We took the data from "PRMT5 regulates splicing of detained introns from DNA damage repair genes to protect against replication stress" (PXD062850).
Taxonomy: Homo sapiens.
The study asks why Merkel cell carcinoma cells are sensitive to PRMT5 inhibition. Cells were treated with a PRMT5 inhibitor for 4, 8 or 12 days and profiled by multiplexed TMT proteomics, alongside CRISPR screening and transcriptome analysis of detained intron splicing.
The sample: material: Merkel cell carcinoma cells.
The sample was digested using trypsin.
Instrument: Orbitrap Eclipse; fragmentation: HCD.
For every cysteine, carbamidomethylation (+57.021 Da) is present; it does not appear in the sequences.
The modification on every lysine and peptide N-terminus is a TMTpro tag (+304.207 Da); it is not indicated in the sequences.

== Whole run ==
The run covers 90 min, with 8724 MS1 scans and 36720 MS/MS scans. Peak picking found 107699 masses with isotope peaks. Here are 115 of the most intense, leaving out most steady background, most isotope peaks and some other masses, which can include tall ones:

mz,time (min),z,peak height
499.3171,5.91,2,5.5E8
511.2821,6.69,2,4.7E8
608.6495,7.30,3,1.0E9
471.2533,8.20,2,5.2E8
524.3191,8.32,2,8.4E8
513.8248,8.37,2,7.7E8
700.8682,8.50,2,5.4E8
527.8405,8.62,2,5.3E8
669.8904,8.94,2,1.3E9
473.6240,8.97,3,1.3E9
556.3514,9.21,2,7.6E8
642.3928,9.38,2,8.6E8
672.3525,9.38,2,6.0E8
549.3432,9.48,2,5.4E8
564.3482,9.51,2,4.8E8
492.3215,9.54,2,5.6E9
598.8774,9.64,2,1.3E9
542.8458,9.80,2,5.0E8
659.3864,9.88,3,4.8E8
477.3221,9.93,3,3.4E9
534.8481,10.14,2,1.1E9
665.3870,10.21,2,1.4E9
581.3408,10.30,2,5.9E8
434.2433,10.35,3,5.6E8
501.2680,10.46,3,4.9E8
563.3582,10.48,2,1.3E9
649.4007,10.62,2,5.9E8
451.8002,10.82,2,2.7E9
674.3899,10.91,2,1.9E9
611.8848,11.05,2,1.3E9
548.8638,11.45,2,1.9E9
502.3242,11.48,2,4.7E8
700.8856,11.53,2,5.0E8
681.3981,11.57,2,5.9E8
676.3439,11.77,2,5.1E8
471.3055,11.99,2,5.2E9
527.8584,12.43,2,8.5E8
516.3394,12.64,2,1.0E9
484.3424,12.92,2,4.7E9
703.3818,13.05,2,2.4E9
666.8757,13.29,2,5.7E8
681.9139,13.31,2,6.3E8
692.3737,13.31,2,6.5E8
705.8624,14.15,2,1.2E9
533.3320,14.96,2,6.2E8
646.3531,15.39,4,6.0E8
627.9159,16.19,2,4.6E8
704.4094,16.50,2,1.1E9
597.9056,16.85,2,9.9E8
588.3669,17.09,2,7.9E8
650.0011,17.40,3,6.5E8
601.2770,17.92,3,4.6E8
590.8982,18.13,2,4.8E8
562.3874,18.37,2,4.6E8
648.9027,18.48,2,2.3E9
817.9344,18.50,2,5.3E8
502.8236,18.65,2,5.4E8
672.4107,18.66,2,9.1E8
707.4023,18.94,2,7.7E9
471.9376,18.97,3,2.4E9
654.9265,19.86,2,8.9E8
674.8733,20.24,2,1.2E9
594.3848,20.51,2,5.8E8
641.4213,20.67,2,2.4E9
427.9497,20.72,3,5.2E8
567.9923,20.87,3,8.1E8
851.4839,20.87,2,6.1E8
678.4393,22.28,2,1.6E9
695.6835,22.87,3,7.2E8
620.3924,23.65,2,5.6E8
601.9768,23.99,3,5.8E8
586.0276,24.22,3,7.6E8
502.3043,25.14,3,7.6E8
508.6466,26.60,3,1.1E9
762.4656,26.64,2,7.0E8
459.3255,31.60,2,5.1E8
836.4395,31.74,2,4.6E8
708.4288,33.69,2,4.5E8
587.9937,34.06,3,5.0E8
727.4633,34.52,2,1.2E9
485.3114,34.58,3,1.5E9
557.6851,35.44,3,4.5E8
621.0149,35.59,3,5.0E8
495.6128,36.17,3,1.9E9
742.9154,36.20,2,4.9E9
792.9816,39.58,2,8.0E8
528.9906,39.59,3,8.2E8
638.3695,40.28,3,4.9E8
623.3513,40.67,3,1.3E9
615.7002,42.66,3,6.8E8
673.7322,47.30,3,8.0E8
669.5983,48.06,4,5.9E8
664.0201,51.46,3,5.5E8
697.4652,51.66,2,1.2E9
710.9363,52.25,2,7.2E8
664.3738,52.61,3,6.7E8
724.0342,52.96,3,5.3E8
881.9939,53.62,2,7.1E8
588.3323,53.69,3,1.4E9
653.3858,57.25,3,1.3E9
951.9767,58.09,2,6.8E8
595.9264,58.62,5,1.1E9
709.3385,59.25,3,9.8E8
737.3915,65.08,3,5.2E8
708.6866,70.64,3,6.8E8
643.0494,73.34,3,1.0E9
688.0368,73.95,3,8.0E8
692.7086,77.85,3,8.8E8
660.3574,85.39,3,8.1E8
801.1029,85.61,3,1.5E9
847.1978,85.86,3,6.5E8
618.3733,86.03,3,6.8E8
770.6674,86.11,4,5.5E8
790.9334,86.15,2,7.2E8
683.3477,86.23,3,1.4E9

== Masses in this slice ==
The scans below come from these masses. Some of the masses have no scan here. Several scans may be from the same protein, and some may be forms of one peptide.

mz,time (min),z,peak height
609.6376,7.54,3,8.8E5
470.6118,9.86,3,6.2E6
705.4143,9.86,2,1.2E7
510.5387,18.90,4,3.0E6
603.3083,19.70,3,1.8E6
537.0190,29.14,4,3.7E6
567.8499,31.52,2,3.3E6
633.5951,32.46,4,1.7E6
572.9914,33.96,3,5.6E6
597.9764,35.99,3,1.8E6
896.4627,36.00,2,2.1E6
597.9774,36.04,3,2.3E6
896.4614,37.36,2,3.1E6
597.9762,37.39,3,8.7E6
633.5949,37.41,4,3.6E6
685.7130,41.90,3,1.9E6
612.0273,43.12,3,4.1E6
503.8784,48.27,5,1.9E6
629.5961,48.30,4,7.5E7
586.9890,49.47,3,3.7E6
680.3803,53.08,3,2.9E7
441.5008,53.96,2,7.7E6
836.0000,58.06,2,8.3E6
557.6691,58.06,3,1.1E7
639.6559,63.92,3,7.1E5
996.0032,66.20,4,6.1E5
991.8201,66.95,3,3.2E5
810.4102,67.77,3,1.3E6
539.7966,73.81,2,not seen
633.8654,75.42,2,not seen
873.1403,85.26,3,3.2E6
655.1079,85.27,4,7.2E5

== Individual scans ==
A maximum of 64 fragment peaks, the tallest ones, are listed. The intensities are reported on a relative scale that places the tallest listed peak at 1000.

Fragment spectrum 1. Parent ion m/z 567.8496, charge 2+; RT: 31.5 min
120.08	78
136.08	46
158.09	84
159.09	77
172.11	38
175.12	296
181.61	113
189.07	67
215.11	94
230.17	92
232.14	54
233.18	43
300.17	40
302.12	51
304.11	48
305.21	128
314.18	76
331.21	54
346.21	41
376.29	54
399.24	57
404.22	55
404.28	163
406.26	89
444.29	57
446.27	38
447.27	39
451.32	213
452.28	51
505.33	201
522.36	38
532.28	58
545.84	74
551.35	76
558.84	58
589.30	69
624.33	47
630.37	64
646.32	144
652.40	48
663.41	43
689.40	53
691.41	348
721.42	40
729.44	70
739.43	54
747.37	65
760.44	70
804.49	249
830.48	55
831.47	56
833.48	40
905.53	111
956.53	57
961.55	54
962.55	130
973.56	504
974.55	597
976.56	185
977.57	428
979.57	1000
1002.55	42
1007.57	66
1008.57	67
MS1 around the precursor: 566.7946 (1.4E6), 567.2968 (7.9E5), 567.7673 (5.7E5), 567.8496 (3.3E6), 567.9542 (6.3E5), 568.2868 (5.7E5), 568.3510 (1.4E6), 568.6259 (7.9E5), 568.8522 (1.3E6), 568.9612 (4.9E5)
Identified fragments: {"158.09": "y_1-NH3", "159.09": "imm(W)", "175.12": "y_1", "215.11": "y_2-NH3", "232.14": "y_2", "305.21": "tag ion", "314.18": "y_3-NH3", "331.21": "y_3", "399.24": "internal VWL", "406.26": "b_1", "444.29": "y_4", "505.33": "b_2", "558.84": "precursor-H2O(2+)", "630.37": "y_5", "663.41": "a_3", "691.41": "b_3", "729.44": "y_6", "804.49": "b_4"}
Possible identities:
#1 TVWLVGR (high)
From: NADPH:adrenodoxin oxidoreductase, mitochondrial (FDXR, P22570)

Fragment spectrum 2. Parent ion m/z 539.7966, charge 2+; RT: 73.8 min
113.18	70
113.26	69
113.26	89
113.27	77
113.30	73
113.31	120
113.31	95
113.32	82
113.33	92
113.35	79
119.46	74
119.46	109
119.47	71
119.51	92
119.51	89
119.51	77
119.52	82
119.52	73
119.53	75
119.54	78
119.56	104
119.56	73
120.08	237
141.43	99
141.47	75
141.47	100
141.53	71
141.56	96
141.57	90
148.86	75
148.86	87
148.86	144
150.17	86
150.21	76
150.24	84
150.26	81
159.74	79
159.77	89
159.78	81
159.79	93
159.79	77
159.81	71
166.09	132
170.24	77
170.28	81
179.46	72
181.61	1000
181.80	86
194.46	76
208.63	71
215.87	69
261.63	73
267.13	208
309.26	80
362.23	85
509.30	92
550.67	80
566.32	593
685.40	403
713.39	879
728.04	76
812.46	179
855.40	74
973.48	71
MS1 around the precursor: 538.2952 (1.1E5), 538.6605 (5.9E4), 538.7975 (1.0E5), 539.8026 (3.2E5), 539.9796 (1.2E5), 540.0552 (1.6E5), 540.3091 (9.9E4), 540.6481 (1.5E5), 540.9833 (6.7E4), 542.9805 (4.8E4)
Identified fragments: {"120.08": "imm(F)", "166.09": "y_1", "267.13": "y_2", "362.23": "b_1", "509.30": "b_2", "566.32": "b_3", "685.40": "a_4", "713.39": "b_4", "812.46": "b_5"}
Possible identities:
#1 GFGFVTF (high)
From: Heterogeneous nuclear ribonucleoproteins A2/B1 (HNRNPA2B1, P22626) (or a close relative)

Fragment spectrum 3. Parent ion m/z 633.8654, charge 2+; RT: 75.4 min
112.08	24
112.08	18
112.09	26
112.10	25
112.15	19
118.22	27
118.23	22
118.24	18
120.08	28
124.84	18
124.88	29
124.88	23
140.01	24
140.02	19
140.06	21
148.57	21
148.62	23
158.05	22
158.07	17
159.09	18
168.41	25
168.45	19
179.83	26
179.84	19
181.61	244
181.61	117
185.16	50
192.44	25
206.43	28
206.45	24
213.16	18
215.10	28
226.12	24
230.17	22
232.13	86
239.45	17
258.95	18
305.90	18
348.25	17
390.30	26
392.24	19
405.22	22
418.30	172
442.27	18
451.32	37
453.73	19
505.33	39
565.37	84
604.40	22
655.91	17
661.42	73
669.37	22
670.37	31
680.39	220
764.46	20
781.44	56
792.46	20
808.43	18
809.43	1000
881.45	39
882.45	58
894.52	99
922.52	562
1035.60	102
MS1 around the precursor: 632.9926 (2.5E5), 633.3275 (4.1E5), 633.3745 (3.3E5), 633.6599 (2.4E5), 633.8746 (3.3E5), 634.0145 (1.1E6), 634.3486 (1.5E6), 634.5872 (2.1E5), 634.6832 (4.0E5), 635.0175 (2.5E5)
Identified fragments: {"120.08": "imm(F)", "185.16": "internal LV-CO", "213.16": "internal LV", "215.10": "y_2-NH3", "232.13": "y_2", "390.30": "a_1", "418.30": "b_1", "565.37": "b_2", "680.39": "b_3", "781.44": "a_4", "809.43": "b_4", "894.52": "a_5", "922.52": "b_5", "1035.60": "b_6"}
Possible identities:
#1 IFDEILVN (high)
From: DNA topoisomerase 2-beta (TOP2B, Q02880) (or a close relative)

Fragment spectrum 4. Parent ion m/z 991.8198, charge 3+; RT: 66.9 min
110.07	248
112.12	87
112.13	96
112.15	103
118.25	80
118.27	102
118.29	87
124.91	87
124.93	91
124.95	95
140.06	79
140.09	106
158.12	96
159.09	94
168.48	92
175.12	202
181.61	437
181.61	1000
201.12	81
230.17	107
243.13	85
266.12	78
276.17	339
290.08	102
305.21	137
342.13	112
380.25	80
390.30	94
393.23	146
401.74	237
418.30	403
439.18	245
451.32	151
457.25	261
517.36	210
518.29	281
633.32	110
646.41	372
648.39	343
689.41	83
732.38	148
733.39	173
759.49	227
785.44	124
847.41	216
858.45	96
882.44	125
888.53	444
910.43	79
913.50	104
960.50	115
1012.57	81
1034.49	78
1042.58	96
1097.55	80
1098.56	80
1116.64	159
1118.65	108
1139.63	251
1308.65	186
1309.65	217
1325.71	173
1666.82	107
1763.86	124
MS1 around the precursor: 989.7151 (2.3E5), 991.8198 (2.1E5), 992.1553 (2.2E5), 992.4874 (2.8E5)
Identified fragments: {"110.07": "imm(H)", "175.12": "y_1", "276.17": "y_2", "305.21": "tag ion", "390.30": "a_1", "418.30": "b_1", "517.36": "b_2", "518.29": "y_4", "633.32": "y_5", "646.41": "b_3", "732.38": "y_6", "759.49": "b_4", "847.41": "y_7", "888.53": "b_5", "960.50": "y_8", "1097.55": "y_9", "1098.56": "y_9+i", "1116.64": "b_7", "1308.65": "y_11", "1309.65": "y_11+i"}
Possible identities:
#1 LVELEVECMEEPNHLDVDLETR (high)
From: Chromodomain-helicase-DNA-binding protein 8 (CHD8, Q9HCK8)
Another precursor seems to contribute: LTEHQVAEPPEDWPALIWQQQR (3+, m/z 992.52): b_3 648.39, b_4 785.44, y_6 858.45, b_5 913.50, b_6 1012.57, y_8 1042.58, y_9 1139.63, y_10 1325.71, y_13 1666.82

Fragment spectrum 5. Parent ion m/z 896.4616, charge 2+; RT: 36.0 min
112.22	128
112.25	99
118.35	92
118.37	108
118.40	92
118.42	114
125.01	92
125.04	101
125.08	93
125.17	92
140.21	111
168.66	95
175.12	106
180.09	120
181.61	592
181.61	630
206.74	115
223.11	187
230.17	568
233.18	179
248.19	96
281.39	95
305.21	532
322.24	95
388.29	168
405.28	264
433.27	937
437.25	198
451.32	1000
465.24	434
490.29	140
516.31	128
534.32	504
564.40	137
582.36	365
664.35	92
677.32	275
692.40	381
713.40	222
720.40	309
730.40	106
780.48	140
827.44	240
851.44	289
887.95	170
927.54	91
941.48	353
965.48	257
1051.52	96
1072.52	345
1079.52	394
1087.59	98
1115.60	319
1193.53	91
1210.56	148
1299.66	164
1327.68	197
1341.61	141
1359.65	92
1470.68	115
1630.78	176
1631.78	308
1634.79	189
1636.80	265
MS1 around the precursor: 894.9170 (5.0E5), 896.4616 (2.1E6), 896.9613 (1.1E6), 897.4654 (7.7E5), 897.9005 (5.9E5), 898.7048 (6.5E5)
Identified fragments: {"305.21": "tag ion", "405.28": "a_1", "433.27": "b_1", "451.32": "y_1", "516.31": "b_2-H2O", "534.32": "b_2", "582.36": "y_2", "692.40": "a_3", "713.40": "y_3", "720.40": "b_3", "827.44": "y_4", "851.44": "b_4", "887.95": "precursor-NH3(2+)", "941.48": "y_5", "965.48": "b_5", "1051.52": "a_6", "1072.52": "y_6", "1079.52": "b_6", "1193.53": "b_7-NH3", "1210.56": "b_7", "1341.61": "b_8", "1359.65": "y_8"}
Possible identities:
#1 QTWMNNMMK (high)
From: DNA topoisomerase 2-beta (TOP2B, Q02880)

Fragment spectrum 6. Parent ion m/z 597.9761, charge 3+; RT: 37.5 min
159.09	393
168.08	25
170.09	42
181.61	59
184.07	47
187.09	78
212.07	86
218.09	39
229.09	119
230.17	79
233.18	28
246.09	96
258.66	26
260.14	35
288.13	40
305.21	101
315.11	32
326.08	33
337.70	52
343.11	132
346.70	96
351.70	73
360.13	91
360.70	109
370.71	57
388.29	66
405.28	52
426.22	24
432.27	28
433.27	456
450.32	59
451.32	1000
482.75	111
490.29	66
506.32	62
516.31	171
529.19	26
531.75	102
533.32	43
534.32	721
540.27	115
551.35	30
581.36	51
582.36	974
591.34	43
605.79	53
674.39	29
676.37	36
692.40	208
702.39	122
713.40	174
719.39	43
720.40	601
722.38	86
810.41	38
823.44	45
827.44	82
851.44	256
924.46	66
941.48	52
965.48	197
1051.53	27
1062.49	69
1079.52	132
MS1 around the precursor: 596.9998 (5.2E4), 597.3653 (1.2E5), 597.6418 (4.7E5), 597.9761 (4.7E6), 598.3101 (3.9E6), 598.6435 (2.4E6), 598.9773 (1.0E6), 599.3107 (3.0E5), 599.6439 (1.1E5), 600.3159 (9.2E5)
Same neutral mass as scan 5, in a different charge state, but 2 min later. The peaks in common include that scan's b_4, b_5, b_6, y_1, y_2, y_3, y_4 and y_5.
Identified fragments: {"159.09": "imm(W)", "218.09": "internal MN-CO", "229.09": "internal NN", "246.09": "internal MN", "260.14": "internal TW-CO", "288.13": "internal TW", "305.21": "tag ion", "360.13": "internal MNN", "405.28": "a_1", "433.27": "b_1", "451.32": "y_1", "506.32": "a_2", "516.31": "b_2-H2O", "534.32": "b_2", "582.36": "y_2", "692.40": "a_3", "702.39": "b_3-H2O", "713.40": "y_3", "720.40": "b_3", "810.41": "y_4-NH3", "823.44": "a_4", "827.44": "y_4", "851.44": "b_4", "924.46": "y_5-NH3", "941.48": "y_5", "965.48": "b_5", "1051.53": "a_6", "1062.49": "b_6-NH3", "1079.52": "b_6"}
Possible identities:
#1 QTWMNNMMK (high)
From: DNA topoisomerase 2-beta (TOP2B, Q02880)

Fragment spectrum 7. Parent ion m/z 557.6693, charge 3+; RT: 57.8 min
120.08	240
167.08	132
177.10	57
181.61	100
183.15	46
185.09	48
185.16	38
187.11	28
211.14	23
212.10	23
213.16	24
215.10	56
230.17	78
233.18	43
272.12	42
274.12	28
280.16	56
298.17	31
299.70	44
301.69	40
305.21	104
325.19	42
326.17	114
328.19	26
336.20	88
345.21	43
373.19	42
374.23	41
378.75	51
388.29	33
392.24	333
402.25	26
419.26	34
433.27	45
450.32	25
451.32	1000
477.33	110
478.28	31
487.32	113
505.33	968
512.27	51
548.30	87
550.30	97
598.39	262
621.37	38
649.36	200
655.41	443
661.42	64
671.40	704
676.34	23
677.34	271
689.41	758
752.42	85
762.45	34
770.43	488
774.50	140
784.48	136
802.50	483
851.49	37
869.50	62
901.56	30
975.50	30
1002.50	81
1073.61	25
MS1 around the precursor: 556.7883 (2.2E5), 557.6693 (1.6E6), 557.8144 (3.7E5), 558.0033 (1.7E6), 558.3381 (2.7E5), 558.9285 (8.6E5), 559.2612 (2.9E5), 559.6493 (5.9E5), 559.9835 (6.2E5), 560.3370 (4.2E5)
Identified fragments: {"120.08": "imm(F)", "167.08": "internal PS-H2O", "183.15": "internal IP-CO", "185.09": "internal PS", "185.16": "internal LV-CO", "187.11": "internal VD-CO", "211.14": "internal IP", "213.16": "internal LV", "215.10": "internal VD", "272.12": "internal VDG", "280.16": "internal IPS-H2O", "298.17": "internal IPS", "299.70": "y_2(2+)", "305.21": "tag ion", "328.19": "internal LVD", "392.24": "b_1", "451.32": "y_1", "477.33": "a_2", "487.32": "b_2-H2O", "505.33": "b_2", "512.27": "internal PSLVD", "598.39": "y_2", "655.41": "y_3", "661.42": "a_4", "671.40": "b_4-H2O", "689.41": "b_4", "752.42": "y_4-H2O", "770.43": "y_4", "774.50": "a_5", "784.48": "b_5-H2O", "802.50": "b_5", "851.49": "y_5-H2O", "869.50": "y_5", "901.56": "b_6", "1073.61": "b_8"}
Possible identities:
#1 SIPSLVDGFK (high)
From: DNA topoisomerase 2-beta (TOP2B, Q02880)

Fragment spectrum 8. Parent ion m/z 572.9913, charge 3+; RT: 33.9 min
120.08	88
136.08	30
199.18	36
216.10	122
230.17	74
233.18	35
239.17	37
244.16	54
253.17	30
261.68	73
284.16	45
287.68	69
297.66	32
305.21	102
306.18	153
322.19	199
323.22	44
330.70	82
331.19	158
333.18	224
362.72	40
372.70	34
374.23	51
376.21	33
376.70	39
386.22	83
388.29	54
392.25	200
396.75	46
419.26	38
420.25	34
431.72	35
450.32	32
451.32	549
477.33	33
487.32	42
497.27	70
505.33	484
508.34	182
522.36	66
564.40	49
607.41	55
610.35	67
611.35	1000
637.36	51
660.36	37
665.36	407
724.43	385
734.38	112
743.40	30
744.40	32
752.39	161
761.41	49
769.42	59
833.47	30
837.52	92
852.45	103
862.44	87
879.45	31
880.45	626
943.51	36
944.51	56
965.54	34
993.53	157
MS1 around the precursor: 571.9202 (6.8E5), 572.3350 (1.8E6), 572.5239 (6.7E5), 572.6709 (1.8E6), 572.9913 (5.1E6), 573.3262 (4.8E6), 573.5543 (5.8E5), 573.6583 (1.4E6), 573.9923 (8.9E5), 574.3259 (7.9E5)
Identified fragments: {"216.10": "internal SQ", "297.66": "y_2-NH3(2+)", "305.21": "tag ion", "306.18": "y_2(2+)", "362.72": "y_3(2+)", "392.25": "b_1", "451.32": "y_1", "477.33": "a_2", "487.32": "b_2-H2O", "505.33": "b_2", "611.35": "y_2", "637.36": "a_3", "665.36": "b_3", "724.43": "y_3", "734.38": "b_4-H2O", "752.39": "b_4", "837.52": "y_4", "852.45": "a_5", "862.44": "b_5-H2O", "880.45": "b_5", "965.54": "a_6", "993.53": "b_6"}
Possible identities:
#1 SLCSQLLCK (high)
From: G protein-coupled receptor kinase 6 (GRK6, P43250)

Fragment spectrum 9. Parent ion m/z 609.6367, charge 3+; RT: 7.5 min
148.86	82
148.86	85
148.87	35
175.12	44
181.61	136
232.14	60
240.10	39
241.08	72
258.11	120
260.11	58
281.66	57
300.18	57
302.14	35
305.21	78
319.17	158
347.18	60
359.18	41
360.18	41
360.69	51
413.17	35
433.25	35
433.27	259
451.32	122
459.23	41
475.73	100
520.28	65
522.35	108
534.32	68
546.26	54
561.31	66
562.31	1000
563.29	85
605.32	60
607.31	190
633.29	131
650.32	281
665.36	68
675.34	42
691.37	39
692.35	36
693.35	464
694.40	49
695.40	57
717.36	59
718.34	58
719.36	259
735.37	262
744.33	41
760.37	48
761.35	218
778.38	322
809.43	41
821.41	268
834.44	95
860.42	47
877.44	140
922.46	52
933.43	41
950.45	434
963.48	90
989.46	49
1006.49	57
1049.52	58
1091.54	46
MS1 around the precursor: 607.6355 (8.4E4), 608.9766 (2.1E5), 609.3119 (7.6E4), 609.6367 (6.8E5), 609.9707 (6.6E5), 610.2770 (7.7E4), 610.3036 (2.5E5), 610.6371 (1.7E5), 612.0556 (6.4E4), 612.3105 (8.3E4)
Identified fragments: {"175.12": "y_1", "232.14": "y_2", "240.10": "internal QE-H2O", "258.11": "internal QE", "260.11": "internal MQ", "302.14": "y_3-NH3", "305.21": "tag ion", "319.17": "y_3", "433.27": "b_1", "459.23": "y_4-NH3", "534.32": "a_2", "546.26": "y_5-NH3", "562.31": "b_2", "563.29": "y_5", "633.29": "y_11(2+)", "650.32": "y_6", "665.36": "a_3", "675.34": "b_3-H2O", "693.35": "b_3", "760.37": "y_7-H2O", "761.35": "y_7-NH3", "778.38": "y_7", "821.41": "b_4", "860.42": "y_8-NH3", "877.44": "y_8", "922.46": "a_5", "933.43": "b_5-NH3", "950.45": "b_5", "989.46": "y_9-NH3", "1006.49": "y_9", "1049.52": "b_6"}
Possible identities:
#1 QEMQEVQSSR(cit)SGR (fairly high)
From: Heterogeneous nuclear ribonucleoproteins A2/B1 (HNRNPA2B1, P22626)

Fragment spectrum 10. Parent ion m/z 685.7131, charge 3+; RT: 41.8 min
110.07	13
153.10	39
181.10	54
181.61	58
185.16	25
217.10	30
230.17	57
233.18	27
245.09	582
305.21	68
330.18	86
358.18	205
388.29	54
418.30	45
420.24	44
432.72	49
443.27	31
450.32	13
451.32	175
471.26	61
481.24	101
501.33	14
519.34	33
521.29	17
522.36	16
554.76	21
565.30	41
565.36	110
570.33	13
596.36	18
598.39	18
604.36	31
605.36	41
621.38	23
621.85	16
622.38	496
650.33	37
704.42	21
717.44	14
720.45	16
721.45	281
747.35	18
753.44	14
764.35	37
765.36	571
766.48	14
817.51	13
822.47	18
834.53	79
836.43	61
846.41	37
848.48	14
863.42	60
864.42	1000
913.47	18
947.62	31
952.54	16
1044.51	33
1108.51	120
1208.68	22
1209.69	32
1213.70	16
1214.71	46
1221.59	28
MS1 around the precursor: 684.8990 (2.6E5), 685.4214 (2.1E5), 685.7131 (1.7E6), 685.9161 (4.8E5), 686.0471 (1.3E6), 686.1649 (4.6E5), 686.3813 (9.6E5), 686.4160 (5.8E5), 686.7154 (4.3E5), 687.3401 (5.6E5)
Identified fragments: {"217.10": "internal PM(ox)-CO", "245.09": "internal PM(ox)", "305.21": "tag ion", "358.18": "internal PM(ox)I", "420.24": "b_1", "451.32": "y_1", "471.26": "internal PM(ox)IL", "521.29": "b_2", "565.36": "y_2", "570.33": "internal PM(ox)ILV", "596.36": "y_8(2+)", "605.36": "y_3-NH3", "622.38": "y_3", "650.33": "b_3", "704.42": "y_4-NH3", "721.45": "y_4", "747.35": "b_4-H2O", "765.36": "b_4", "817.51": "y_5-NH3", "834.53": "y_5", "836.43": "a_5", "846.41": "b_5-H2O", "864.42": "b_5", "947.62": "y_6", "1044.51": "b_7-CH4SO", "1108.51": "b_7", "1221.59": "b_8"}
Possible identities:
#1 DTEDVPM(ox)ILVGNK (high)
From: Ras-related protein Rap-1A (RAP1A, P62834)

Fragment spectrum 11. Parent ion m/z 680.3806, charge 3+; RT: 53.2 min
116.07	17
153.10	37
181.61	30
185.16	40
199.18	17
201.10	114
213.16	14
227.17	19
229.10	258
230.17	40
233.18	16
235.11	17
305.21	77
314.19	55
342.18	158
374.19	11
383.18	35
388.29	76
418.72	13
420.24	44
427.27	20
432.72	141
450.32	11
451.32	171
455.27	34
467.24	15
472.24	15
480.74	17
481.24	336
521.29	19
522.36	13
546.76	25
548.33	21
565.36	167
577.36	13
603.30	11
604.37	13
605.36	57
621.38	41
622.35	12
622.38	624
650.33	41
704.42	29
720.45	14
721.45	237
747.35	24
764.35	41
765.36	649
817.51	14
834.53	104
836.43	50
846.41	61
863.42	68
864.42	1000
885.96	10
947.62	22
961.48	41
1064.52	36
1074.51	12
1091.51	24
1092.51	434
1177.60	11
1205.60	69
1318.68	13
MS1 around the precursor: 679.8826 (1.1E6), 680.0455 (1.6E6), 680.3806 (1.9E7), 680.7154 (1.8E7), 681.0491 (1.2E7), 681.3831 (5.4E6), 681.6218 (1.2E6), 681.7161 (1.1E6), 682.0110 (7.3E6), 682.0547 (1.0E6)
Against scan 10, the neutral mass is about 16.00 Da lighter. Shared peaks include that scan's b_4, b_5, y_1, y_2, y_3, y_4, y_5 and y_6. Shifted by that mass: scan 10's b_7 to 1092.51, b_8 to 1205.60.
Identified fragments: {"185.16": "internal LV-CO", "199.18": "internal IL-CO", "201.10": "internal PM-CO", "213.16": "internal LV", "227.17": "internal IL", "229.10": "internal PM", "305.21": "tag ion", "342.18": "internal PMI", "420.24": "b_1", "451.32": "y_1", "455.27": "internal PMIL", "521.29": "b_2", "548.33": "y_2-NH3", "565.36": "y_2", "604.37": "y_3-H2O", "605.36": "y_3-NH3", "622.38": "y_3", "650.33": "b_3", "704.42": "y_4-NH3", "721.45": "y_4", "747.35": "b_4-H2O", "765.36": "b_4", "817.51": "y_5-NH3", "834.53": "y_5", "836.43": "a_5", "846.41": "b_5-H2O", "864.42": "b_5", "947.62": "y_6", "961.48": "b_6", "1064.52": "a_7", "1074.51": "b_7-H2O", "1092.51": "b_7", "1177.60": "a_8", "1205.60": "b_8", "1318.68": "b_9"}
Possible identities:
#1 DTEDVPMILVGNK (high)
From: Ras-related protein Rap-1A (RAP1A, P62834)

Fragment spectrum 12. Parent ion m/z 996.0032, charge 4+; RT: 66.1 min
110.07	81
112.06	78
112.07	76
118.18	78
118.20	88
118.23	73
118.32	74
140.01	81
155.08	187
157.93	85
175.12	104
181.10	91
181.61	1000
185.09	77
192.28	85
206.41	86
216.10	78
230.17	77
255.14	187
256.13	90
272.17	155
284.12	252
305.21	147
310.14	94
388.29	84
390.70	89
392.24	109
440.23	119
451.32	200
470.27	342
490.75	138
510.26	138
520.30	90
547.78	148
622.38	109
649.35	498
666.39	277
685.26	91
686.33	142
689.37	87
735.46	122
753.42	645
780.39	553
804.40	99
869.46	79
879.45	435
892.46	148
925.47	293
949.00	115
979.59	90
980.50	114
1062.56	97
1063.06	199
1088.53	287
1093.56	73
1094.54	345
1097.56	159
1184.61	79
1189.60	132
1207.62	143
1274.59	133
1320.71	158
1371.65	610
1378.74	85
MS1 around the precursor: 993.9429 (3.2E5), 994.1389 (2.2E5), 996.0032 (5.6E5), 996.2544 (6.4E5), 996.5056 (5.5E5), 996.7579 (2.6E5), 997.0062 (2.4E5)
Identified fragments: {"110.07": "imm(H)", "155.08": "internal GP", "175.12": "y_1", "185.09": "internal SP", "216.10": "internal TGG", "255.14": "y_2-NH3", "256.13": "internal TPG", "272.17": "y_2", "284.12": "internal PGE", "305.21": "tag ion", "392.24": "b_1", "470.27": "y_4", "520.30": "b_2", "649.35": "b_3", "666.39": "y_6", "686.33": "y_13(2+)", "753.42": "y_7", "780.39": "b_4", "879.45": "b_5", "925.47": "y_9", "980.50": "b_6", "1062.56": "b_18(2+)", "1063.06": "b_18(2+)+i", "1088.53": "y_10", "1094.54": "b_8", "1097.56": "b_19-NH3(2+)", "1207.62": "b_9", "1274.59": "y_12", "1320.71": "b_10", "1371.65": "y_13"}
Possible identities:
#1 SQEMVTGGILGPGNHLLDSPSLTPGEYGDSPVPTPR with an M+1 precursor (medium)
#2 SQEMVTGGILGPGN(deam)HLLDSPSLTPGEYGDSPVPTPR (very low)
From: Chromodomain-helicase-DNA-binding protein 8 (CHD8, Q9HCK8)

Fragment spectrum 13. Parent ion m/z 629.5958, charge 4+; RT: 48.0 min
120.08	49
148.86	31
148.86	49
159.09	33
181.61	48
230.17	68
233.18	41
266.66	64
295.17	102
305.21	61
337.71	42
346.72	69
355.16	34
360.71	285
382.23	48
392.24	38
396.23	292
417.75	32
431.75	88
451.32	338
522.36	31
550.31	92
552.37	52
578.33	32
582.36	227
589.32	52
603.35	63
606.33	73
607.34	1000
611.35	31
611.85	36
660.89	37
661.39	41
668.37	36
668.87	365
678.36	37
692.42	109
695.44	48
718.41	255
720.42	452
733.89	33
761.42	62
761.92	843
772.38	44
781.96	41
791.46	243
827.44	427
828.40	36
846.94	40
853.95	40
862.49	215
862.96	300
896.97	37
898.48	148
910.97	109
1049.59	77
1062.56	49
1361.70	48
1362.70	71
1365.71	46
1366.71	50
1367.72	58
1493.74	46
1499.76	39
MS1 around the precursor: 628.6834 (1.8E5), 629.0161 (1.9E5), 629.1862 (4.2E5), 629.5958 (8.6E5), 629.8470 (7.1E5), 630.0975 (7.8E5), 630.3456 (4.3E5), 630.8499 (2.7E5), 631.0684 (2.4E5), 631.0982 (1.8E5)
Identified fragments: {"305.21": "tag ion", "355.16": "internal PEQ", "392.24": "b_1", "451.32": "y_1", "550.31": "b_3", "582.36": "y_2", "589.32": "b_4-H2O", "603.35": "y_7(2+)", "607.34": "b_4", "668.87": "y_8(2+)", "692.42": "a_5", "695.44": "y_3", "718.41": "y_9(2+)", "720.42": "b_5", "733.89": "b_12(2+)", "761.92": "y_10(2+)", "791.46": "b_6", "827.44": "y_11(2+)", "846.94": "b_14(2+)", "853.95": "y_12-H2O(2+)", "862.49": "b_7", "862.96": "y_12(2+)", "898.48": "y_13(2+)", "910.97": "b_15(2+)", "1049.59": "y_6", "1062.56": "y_17(2+)"}
Possible identities:
#1 SGTGIAAMSVMRPEQIMK (high)
From: V-type proton ATPase 16 kDa proteolipid subunit c (ATP6V0C, P27449)

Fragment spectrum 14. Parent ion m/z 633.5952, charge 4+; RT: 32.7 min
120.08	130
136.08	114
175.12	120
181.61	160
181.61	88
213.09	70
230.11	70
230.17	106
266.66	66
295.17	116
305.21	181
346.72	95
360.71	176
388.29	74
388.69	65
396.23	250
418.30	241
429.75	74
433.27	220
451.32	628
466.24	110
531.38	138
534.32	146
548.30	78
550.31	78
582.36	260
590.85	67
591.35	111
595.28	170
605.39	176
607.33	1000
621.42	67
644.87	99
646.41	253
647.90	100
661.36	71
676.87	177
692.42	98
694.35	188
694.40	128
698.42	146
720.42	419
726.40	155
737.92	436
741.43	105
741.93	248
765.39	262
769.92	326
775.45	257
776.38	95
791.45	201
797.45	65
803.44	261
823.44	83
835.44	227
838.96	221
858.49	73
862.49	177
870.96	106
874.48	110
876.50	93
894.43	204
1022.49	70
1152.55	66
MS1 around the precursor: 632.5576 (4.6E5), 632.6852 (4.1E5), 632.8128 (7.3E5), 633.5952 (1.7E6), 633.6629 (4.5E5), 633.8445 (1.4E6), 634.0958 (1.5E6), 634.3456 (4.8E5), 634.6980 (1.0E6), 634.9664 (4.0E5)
Relative to scan 13, the neutral mass is about 16.00 Da heavier. Shared peaks include that scan's b_3, b_4, b_5, b_6, b_7, y_1 and y_2. Shifted by that mass, divided by the ion's charge: that scan's y_8(2+) to 676.87, y_9(2+) to 726.40, y_10(2+) to 769.92, y_11(2+) to 835.44, y_12(2+) to 870.96.
Identified fragments: {"305.21": "tag ion", "451.32": "y_1", "550.31": "b_3", "582.36": "y_2", "607.33": "b_4", "644.87": "y_8-CH4SO(2+)", "661.36": "y_15(3+)", "676.87": "y_8(2+)", "692.42": "a_5", "694.40": "y_9-CH4SO(2+)", "720.42": "b_5", "726.40": "y_9(2+)", "737.92": "y_10-CH4SO(2+)", "769.92": "y_10(2+)", "791.45": "b_6", "803.44": "y_11-CH4SO(2+)", "835.44": "y_11(2+)", "838.96": "y_12-CH4SO(2+)", "862.49": "b_7", "870.96": "y_12(2+)"}
Possible identities:
#1 SGTGIAAMSVM(ox)RPEQIMK (fairly high)
From: V-type proton ATPase 16 kDa proteolipid subunit c (ATP6V0C, P27449)

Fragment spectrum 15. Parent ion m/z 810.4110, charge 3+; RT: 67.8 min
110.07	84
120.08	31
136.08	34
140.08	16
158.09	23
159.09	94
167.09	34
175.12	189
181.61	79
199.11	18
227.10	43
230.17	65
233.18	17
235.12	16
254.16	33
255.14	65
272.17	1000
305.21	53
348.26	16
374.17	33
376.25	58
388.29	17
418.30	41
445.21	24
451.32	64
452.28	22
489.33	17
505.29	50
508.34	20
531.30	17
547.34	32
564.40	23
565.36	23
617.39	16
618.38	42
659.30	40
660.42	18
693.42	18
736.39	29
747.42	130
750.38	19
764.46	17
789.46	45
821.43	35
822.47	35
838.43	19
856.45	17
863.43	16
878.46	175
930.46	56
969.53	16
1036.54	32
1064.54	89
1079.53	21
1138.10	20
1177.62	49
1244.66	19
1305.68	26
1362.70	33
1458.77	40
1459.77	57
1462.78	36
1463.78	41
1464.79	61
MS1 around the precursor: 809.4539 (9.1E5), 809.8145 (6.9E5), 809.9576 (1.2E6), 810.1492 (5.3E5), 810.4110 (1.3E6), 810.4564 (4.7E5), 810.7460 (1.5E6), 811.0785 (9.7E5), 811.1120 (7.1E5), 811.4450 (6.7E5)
Identified fragments: {"110.07": "imm(H)", "120.08": "imm(F)", "158.09": "y_1-NH3", "159.09": "imm(W)", "175.12": "y_1", "199.11": "internal PE-CO", "227.10": "internal PE", "235.12": "internal HP", "254.16": "y_2-H2O", "255.14": "y_2-NH3", "272.17": "y_2", "305.21": "tag ion", "348.26": "a_1", "374.17": "internal LEM", "376.25": "b_1", "445.21": "internal PEFA", "505.29": "b_2", "618.38": "b_3", "659.30": "internal PEFAVD", "747.42": "b_4", "750.38": "b_10(2+)", "863.43": "b_12(2+)", "878.46": "b_5", "930.46": "y_8", "1036.54": "a_6", "1064.54": "b_6", "1079.53": "b_16(2+)", "1177.62": "b_7", "1305.68": "b_8", "1362.70": "b_9"}
Possible identities:
#1 AELEMWLQGHPEFAVDPR (high)
From: Chromodomain-helicase-DNA-binding protein 8 (CHD8, Q9HCK8)

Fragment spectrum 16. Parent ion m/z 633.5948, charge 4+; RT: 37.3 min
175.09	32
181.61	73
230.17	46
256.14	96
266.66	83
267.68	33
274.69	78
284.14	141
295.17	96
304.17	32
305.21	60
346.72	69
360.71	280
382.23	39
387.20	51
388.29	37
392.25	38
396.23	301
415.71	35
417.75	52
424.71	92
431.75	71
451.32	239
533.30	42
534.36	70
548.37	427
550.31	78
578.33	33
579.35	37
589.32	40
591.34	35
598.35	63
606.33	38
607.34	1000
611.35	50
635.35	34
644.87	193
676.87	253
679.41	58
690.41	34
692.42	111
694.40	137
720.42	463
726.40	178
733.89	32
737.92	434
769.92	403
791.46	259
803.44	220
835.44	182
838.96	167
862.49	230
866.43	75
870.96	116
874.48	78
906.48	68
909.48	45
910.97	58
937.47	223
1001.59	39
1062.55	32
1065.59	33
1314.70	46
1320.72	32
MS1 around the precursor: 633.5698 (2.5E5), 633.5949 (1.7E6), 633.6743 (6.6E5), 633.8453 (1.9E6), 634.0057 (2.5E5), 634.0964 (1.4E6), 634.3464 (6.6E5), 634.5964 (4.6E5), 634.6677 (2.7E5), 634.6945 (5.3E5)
Same precursor as scan 14, but 5 min later. A modification may sit on another residue here, which would move the fragments between the two sites. The peaks in common include scan 14's b_6, b_7, y_1, y_8(2+), y_9(2+), y_10(2+), y_11(2+) and y_12(2+).
Identified fragments: {"305.21": "tag ion", "392.25": "b_1", "451.32": "y_1", "533.30": "y_6(2+)", "534.36": "y_2-CH4SO", "550.31": "b_3", "579.35": "y_7-CH4SO(2+)", "589.32": "b_4-H2O", "598.35": "y_2", "607.34": "b_4", "611.35": "y_7(2+)", "644.87": "y_8-CH4SO(2+)", "676.87": "y_8(2+)", "692.42": "a_5", "694.40": "y_9-CH4SO(2+)", "720.42": "b_5", "726.40": "y_9(2+)", "733.89": "b_12(2+)", "737.92": "y_10-CH4SO(2+)", "769.92": "y_10(2+)", "791.46": "b_6", "803.44": "y_11-CH4SO(2+)", "835.44": "y_11(2+)", "838.96": "y_12-CH4SO(2+)", "862.49": "b_7", "870.96": "y_12(2+)", "874.48": "y_13-CH4SO(2+)", "906.48": "y_13(2+)", "910.97": "b_15(2+)", "1001.59": "y_6-CH4SO", "1062.55": "b_9-H2O", "1065.59": "y_6"}
Possible identities:
#1 SGTGIAAMSVMRPEQIM(ox)K (high)
From: V-type proton ATPase 16 kDa proteolipid subunit c (ATP6V0C, P27449)

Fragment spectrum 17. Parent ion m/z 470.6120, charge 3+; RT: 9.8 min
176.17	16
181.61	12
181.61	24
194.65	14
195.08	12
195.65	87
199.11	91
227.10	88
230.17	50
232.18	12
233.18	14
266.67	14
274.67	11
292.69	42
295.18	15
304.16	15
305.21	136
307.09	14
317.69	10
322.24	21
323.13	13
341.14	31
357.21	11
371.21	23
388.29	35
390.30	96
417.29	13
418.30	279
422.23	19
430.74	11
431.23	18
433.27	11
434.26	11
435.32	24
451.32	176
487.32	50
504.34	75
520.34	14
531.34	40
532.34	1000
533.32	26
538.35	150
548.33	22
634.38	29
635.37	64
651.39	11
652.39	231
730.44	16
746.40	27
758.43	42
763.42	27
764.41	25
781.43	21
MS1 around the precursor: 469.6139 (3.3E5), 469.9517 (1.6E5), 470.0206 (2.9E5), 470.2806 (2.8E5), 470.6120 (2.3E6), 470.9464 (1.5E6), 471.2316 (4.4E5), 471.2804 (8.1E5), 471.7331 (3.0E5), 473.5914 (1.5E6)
Identified fragments: {"199.11": "internal PE-CO", "227.10": "internal PE", "305.21": "tag ion", "317.69": "y_3-H2O(2+)", "323.13": "internal NPE-H2O", "341.14": "internal NPE", "390.30": "a_1", "418.30": "b_1", "430.74": "y_5-H2O(2+)", "431.23": "y_5-NH3(2+)", "451.32": "y_1", "504.34": "a_2", "520.34": "y_2-H2O", "532.34": "b_2", "538.35": "y_2", "634.38": "y_3-H2O", "635.37": "y_3-NH3", "652.39": "y_3", "730.44": "a_4", "758.43": "b_4", "763.42": "y_4-H2O", "764.41": "y_4-NH3", "781.43": "y_4"}
Possible identities:
#1 INPENSK (high)
From: Nuclear migration protein nudC (NUDC, Q9Y266)

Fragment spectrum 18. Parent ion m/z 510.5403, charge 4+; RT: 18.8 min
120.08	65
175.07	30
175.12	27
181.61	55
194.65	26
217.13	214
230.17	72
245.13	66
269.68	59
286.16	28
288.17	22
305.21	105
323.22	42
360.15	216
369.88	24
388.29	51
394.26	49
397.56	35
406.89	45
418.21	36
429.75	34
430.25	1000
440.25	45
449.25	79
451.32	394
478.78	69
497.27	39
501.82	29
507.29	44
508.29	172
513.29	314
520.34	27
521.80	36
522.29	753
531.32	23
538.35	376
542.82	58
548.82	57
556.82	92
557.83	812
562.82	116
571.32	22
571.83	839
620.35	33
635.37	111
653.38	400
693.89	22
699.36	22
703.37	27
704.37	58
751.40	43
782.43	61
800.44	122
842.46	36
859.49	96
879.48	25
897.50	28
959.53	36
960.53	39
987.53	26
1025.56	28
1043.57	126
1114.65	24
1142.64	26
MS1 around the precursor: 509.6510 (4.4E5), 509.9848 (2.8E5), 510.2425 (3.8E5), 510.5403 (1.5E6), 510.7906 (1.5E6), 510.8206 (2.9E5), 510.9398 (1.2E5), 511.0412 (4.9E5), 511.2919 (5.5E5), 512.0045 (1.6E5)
Identified fragments: {"120.08": "imm(F)", "217.13": "internal PF-CO", "245.13": "internal PF", "269.68": "y_2(2+)", "305.21": "tag ion", "360.15": "internal PFD", "430.25": "b_5(2+)", "440.25": "y_5-H2O(2+)", "449.25": "y_5(2+)", "451.32": "y_1", "478.78": "b_6(2+)", "513.29": "b_7-H2O(2+)", "520.34": "y_2-H2O", "522.29": "b_7(2+)", "531.32": "b_2-NH3", "538.35": "y_2", "562.82": "b_8-H2O(2+)", "571.83": "b_8(2+)", "620.35": "b_9(2+)", "635.37": "y_3-H2O", "653.38": "y_3", "693.89": "b_10(2+)", "751.40": "b_11(2+)", "782.43": "y_4-H2O", "800.44": "y_4", "842.46": "b_5-NH3", "859.49": "b_5", "879.48": "y_5-H2O", "897.50": "y_5", "1025.56": "b_7-H2O", "1043.57": "b_7", "1114.65": "a_8", "1142.64": "b_8"}
Possible identities:
#1 SRPVDPSVPFDSK (high)
From: NADPH:adrenodoxin oxidoreductase, mitochondrial (FDXR, P22570)

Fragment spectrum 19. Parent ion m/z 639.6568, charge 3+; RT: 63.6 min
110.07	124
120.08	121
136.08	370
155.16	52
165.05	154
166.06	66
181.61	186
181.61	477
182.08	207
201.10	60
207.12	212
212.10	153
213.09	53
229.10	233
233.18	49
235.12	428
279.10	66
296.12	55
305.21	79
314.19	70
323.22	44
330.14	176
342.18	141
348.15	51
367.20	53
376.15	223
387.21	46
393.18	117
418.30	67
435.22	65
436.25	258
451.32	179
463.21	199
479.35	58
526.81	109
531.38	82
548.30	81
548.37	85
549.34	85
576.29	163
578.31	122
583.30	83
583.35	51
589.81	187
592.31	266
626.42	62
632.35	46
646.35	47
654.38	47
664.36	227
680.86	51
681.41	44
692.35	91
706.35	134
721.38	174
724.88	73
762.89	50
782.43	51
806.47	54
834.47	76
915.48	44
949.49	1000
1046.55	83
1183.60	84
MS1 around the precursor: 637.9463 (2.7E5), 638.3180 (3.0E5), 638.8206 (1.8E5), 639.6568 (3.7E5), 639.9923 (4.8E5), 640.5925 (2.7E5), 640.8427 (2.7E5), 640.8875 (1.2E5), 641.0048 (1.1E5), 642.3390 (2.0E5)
Identified fragments: {"110.07": "imm(H)", "136.08": "imm(Y)", "182.08": "y_1", "201.10": "internal PM-CO", "207.12": "internal PH-CO", "212.10": "internal PN", "213.09": "internal DP", "229.10": "internal PM", "235.12": "internal PH", "279.10": "y_2-NH3", "296.12": "y_2", "305.21": "tag ion", "342.18": "internal PML", "376.15": "y_3-NH3", "393.18": "y_3", "436.25": "b_1", "463.21": "internal PHPM", "549.34": "b_2", "576.29": "internal PHPML", "583.30": "b_8-H2O(2+)", "592.31": "b_8(2+)", "646.35": "b_3-H2O", "664.36": "b_3", "706.35": "b_10(2+)", "721.38": "b_4", "762.89": "b_11(2+)", "806.47": "a_5", "834.47": "b_5", "949.49": "b_6", "1046.55": "b_7", "1183.60": "b_8"}
Possible identities:
#1 MLDGLDPHPMLPNY (high)
From: DNA topoisomerase 2-beta (TOP2B, Q02880)

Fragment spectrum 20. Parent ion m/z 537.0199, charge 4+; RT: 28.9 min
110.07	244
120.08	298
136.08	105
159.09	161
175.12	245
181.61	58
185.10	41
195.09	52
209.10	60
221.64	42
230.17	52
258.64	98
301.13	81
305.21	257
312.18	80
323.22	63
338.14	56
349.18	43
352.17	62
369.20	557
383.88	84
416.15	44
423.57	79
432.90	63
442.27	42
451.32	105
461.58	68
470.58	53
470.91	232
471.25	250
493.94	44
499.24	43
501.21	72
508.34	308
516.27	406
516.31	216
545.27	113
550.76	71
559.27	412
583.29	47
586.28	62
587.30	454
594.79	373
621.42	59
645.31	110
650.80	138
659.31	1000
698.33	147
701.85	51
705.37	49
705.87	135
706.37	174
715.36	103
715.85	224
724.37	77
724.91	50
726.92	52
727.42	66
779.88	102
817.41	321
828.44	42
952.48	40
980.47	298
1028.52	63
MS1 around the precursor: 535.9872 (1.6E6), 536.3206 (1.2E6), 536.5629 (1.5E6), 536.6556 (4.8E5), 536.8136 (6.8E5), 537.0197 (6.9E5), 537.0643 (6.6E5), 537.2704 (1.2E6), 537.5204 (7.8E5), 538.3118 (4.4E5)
Identified fragments: {"110.07": "imm(H)", "120.08": "imm(F)", "136.08": "imm(Y)", "159.09": "imm(W)", "175.12": "y_1", "185.10": "y_3(2+)", "195.09": "internal GH", "209.10": "internal HA", "258.64": "y_4(2+)", "301.13": "internal NW", "305.21": "tag ion", "312.18": "y_2", "338.14": "internal HAE", "352.17": "y_3-NH3", "369.20": "y_3", "416.15": "internal NWD", "499.24": "y_4-NH3", "501.21": "internal YHAE", "516.27": "y_4", "516.31": "b_2", "550.76": "b_6-NH3(2+)", "559.27": "b_6(2+)", "583.29": "y_10(2+)", "586.28": "b_7-NH3(2+)", "587.30": "y_5", "594.79": "b_7(2+)", "650.80": "b_8-NH3(2+)", "659.31": "b_8(2+)", "698.33": "y_6-NH3", "715.36": "y_6", "715.85": "b_9(2+)", "779.88": "b_10(2+)", "817.41": "b_4", "828.44": "y_7", "952.48": "a_5", "980.47": "b_5", "1028.52": "y_9"}
Possible identities:
#1 PNWDYHAEIQAFGHR (high)
From: Large ribosomal subunit protein mL44 (MRPL44, Q9H9J2)

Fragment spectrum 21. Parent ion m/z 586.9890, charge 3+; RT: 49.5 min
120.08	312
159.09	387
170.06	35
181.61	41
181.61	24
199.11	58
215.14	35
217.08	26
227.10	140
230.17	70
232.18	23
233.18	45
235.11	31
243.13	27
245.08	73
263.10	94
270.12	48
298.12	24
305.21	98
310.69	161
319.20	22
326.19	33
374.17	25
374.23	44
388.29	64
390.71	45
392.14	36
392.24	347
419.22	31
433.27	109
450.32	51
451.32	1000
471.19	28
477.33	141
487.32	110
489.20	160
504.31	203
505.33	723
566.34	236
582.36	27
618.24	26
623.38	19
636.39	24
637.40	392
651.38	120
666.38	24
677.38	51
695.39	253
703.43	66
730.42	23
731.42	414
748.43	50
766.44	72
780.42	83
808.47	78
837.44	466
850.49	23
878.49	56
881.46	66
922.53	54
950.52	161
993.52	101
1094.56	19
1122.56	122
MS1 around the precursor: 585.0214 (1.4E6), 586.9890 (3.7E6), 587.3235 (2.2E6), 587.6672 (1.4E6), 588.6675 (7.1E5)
Identified fragments: {"120.08": "imm(F)", "159.09": "imm(W)", "199.11": "internal PE-CO", "217.08": "internal DE-CO", "227.10": "internal PE", "235.11": "internal FD-CO", "245.08": "internal DE", "263.10": "internal FD", "305.21": "tag ion", "310.69": "y_2-NH3(2+)", "319.20": "y_2(2+)", "374.17": "internal PEF", "392.14": "internal EFD", "392.24": "b_1", "451.32": "y_1", "477.33": "a_2", "487.32": "b_2-H2O", "489.20": "internal PEFD", "505.33": "b_2", "618.24": "internal PEFDE", "637.40": "y_2", "703.43": "a_4", "731.42": "b_4", "748.43": "y_3-H2O", "766.44": "y_3", "850.49": "a_5", "878.49": "b_5", "881.46": "y_4", "993.52": "b_6", "1094.56": "a_7", "1122.56": "b_7"}
Possible identities:
#1 SIPEFDEWK (high)
From: DNA topoisomerase 2-beta (TOP2B, Q02880)

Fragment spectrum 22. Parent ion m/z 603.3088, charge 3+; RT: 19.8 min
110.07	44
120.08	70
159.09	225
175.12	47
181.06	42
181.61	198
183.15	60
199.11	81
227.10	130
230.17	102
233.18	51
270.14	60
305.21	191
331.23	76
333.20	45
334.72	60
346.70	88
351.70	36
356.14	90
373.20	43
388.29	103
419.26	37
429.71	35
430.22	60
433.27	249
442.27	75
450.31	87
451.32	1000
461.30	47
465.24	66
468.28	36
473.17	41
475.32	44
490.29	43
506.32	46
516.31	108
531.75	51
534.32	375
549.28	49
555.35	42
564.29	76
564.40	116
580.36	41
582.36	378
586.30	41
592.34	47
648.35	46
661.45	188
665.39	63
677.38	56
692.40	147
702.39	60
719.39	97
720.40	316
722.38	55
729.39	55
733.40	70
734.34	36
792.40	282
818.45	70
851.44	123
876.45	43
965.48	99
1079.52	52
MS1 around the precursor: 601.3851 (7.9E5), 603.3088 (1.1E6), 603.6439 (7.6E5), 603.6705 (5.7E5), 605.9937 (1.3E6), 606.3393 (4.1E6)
Compared with scan 5, the neutral mass is about 16.00 Da heavier. Shared peaks include that scan's b_1, b_2, b_3, b_4, b_5, b_6, y_1 and y_2. Shifted by that mass: scan 5's y_3 to 729.39.
Identified fragments: {"159.09": "imm(W)", "305.21": "tag ion", "433.27": "b_1", "451.32": "y_1", "506.32": "a_2", "516.31": "b_2-H2O", "534.32": "b_2", "582.36": "y_2", "665.39": "y_3-CH4SO", "692.40": "a_3", "702.39": "b_3-H2O", "720.40": "b_3", "729.39": "y_3", "851.44": "b_4", "965.48": "b_5", "1079.52": "b_6"}
Possible identities:
#1 QTWMNNM(ox)MK (high)
From: DNA topoisomerase 2-beta (TOP2B, Q02880)

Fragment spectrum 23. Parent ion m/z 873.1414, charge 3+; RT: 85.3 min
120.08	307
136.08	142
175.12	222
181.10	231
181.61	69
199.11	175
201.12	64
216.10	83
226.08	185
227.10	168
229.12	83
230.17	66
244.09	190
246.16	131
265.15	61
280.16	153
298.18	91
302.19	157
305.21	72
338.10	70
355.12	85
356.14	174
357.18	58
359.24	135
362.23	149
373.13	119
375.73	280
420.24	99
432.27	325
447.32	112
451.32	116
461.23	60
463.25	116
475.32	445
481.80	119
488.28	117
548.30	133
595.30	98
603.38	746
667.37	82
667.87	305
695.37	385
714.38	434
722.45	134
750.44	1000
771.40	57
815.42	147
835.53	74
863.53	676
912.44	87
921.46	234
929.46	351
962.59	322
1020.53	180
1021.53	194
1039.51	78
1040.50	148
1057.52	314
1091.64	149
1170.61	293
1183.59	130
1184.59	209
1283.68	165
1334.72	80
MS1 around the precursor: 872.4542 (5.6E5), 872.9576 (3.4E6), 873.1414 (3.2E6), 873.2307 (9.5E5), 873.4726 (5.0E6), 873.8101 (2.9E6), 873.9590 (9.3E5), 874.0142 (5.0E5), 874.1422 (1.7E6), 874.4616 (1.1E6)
Identified fragments: {"120.08": "imm(F)", "175.12": "y_1", "181.10": "internal TP-H2O", "199.11": "internal TP", "201.12": "internal VE-CO", "216.10": "internal NT", "226.08": "internal EN-H2O", "227.10": "internal PE", "229.12": "internal VE", "244.09": "internal EN", "246.16": "y_2", "305.21": "tag ion", "355.12": "internal ENE-H2O", "356.14": "internal PEE", "357.18": "internal NEL", "359.24": "y_3", "362.23": "b_1", "373.13": "internal ENE", "447.32": "a_2", "475.32": "b_2", "488.28": "y_4", "603.38": "b_3", "714.38": "y_6", "722.45": "a_4", "750.44": "b_4", "815.42": "y_7", "835.53": "a_5", "863.53": "b_5", "912.44": "y_8-NH3", "929.46": "y_8", "962.59": "b_6", "1039.51": "y_9-H2O", "1040.50": "y_9-NH3", "1057.52": "y_9", "1091.64": "b_7", "1170.61": "y_10", "1334.72": "b_9"}
Possible identities:
#1 GIQFLVENELLQNTPEEIAR (high)
From: Cytohesin-2 (CYTH2, Q99418)

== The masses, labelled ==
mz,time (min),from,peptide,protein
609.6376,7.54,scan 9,QEMQEVQSSR(cit)SGR,HNRNPA2B1
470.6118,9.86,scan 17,INPENSK,NUDC
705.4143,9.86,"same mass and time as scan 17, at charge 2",INPENSK,NUDC
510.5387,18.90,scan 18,SRPVDPSVPFDSK,FDXR
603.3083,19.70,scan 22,QTWMNNM(ox)MK,TOP2B
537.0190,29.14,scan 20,PNWDYHAEIQAFGHR,MRPL44
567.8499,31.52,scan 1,TVWLVGR,FDXR
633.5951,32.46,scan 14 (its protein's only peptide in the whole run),SGTGIAAMSVM(ox)RPEQIMK,ATP6V0C (rests on one peptide)
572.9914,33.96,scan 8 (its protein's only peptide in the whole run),SLCSQLLCK,GRK6 (rests on one peptide)
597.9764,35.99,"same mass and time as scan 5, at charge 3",QTWMNNMMK,TOP2B
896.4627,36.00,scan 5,QTWMNNMMK,TOP2B
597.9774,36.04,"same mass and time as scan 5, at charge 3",QTWMNNMMK,TOP2B
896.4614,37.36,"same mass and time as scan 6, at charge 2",QTWMNNMMK,TOP2B
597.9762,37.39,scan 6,QTWMNNMMK,TOP2B
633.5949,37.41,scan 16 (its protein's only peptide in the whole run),SGTGIAAMSVMRPEQIM(ox)K,ATP6V0C (rests on one peptide)
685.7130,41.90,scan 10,DTEDVPM(ox)ILVGNK,RAP1A
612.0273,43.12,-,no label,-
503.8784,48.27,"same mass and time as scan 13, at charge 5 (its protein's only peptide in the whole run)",SGTGIAAMSVMRPEQIMK,ATP6V0C (rests on one peptide)
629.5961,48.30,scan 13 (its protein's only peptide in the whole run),SGTGIAAMSVMRPEQIMK,ATP6V0C (rests on one peptide)
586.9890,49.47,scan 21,SIPEFDEWK,TOP2B
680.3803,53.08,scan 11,DTEDVPMILVGNK,RAP1A
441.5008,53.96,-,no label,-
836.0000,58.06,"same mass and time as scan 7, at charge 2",SIPSLVDGFK,TOP2B
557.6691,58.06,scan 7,SIPSLVDGFK,TOP2B
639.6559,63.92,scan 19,MLDGLDPHPMLPNY,TOP2B
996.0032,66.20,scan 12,SQEMVTGGILGPGNHLLDSPSLTPGEYGDSPVPTPR with an M+1 precursor (uncertain),CHD8
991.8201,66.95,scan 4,LVELEVECMEEPNHLDVDLETR,CHD8
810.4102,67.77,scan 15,AELEMWLQGHPEFAVDPR,CHD8
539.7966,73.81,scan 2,GFGFVTF,HNRNPA2B1 (or a close relative)
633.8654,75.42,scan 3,IFDEILVN,TOP2B (or a close relative)
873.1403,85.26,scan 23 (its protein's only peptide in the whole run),GIQFLVENELLQNTPEEIAR,CYTH2 (rests on one peptide)
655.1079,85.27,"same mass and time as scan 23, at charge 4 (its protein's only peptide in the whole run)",GIQFLVENELLQNTPEEIAR,CYTH2 (rests on one peptide)

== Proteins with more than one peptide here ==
- Scans 1 and 18: 2 peptides of NADPH:adrenodoxin oxidoreductase, mitochondrial (FDXR, P22570). These scans cover residues 222-228 and 364-376 of its 491 residues.
- Scans 2 and 9: 2 peptides of Heterogeneous nuclear ribonucleoproteins A2/B1 (HNRNPA2B1, P22626). These scans cover residues 63-69 and 191-203 of its 353 residues. 1 of the peptides could also come from a close relative.
- Scans 3, 5, 6, 7, 19, 21 and 22: 5 peptides of DNA topoisomerase 2-beta (TOP2B, Q02880). These scans cover residues 105-112, 213-221, 612-620, 735-744 and 900-913 of its 1626 residues. 1 of the peptides could also come from a close relative.
- Scans 4, 12 and 15: 3 peptides of Chromodomain-helicase-DNA-binding protein 8 (CHD8, Q9HCK8). These scans cover residues 2182-2217, 2293-2314 and 2335-2352 of its 2581 residues.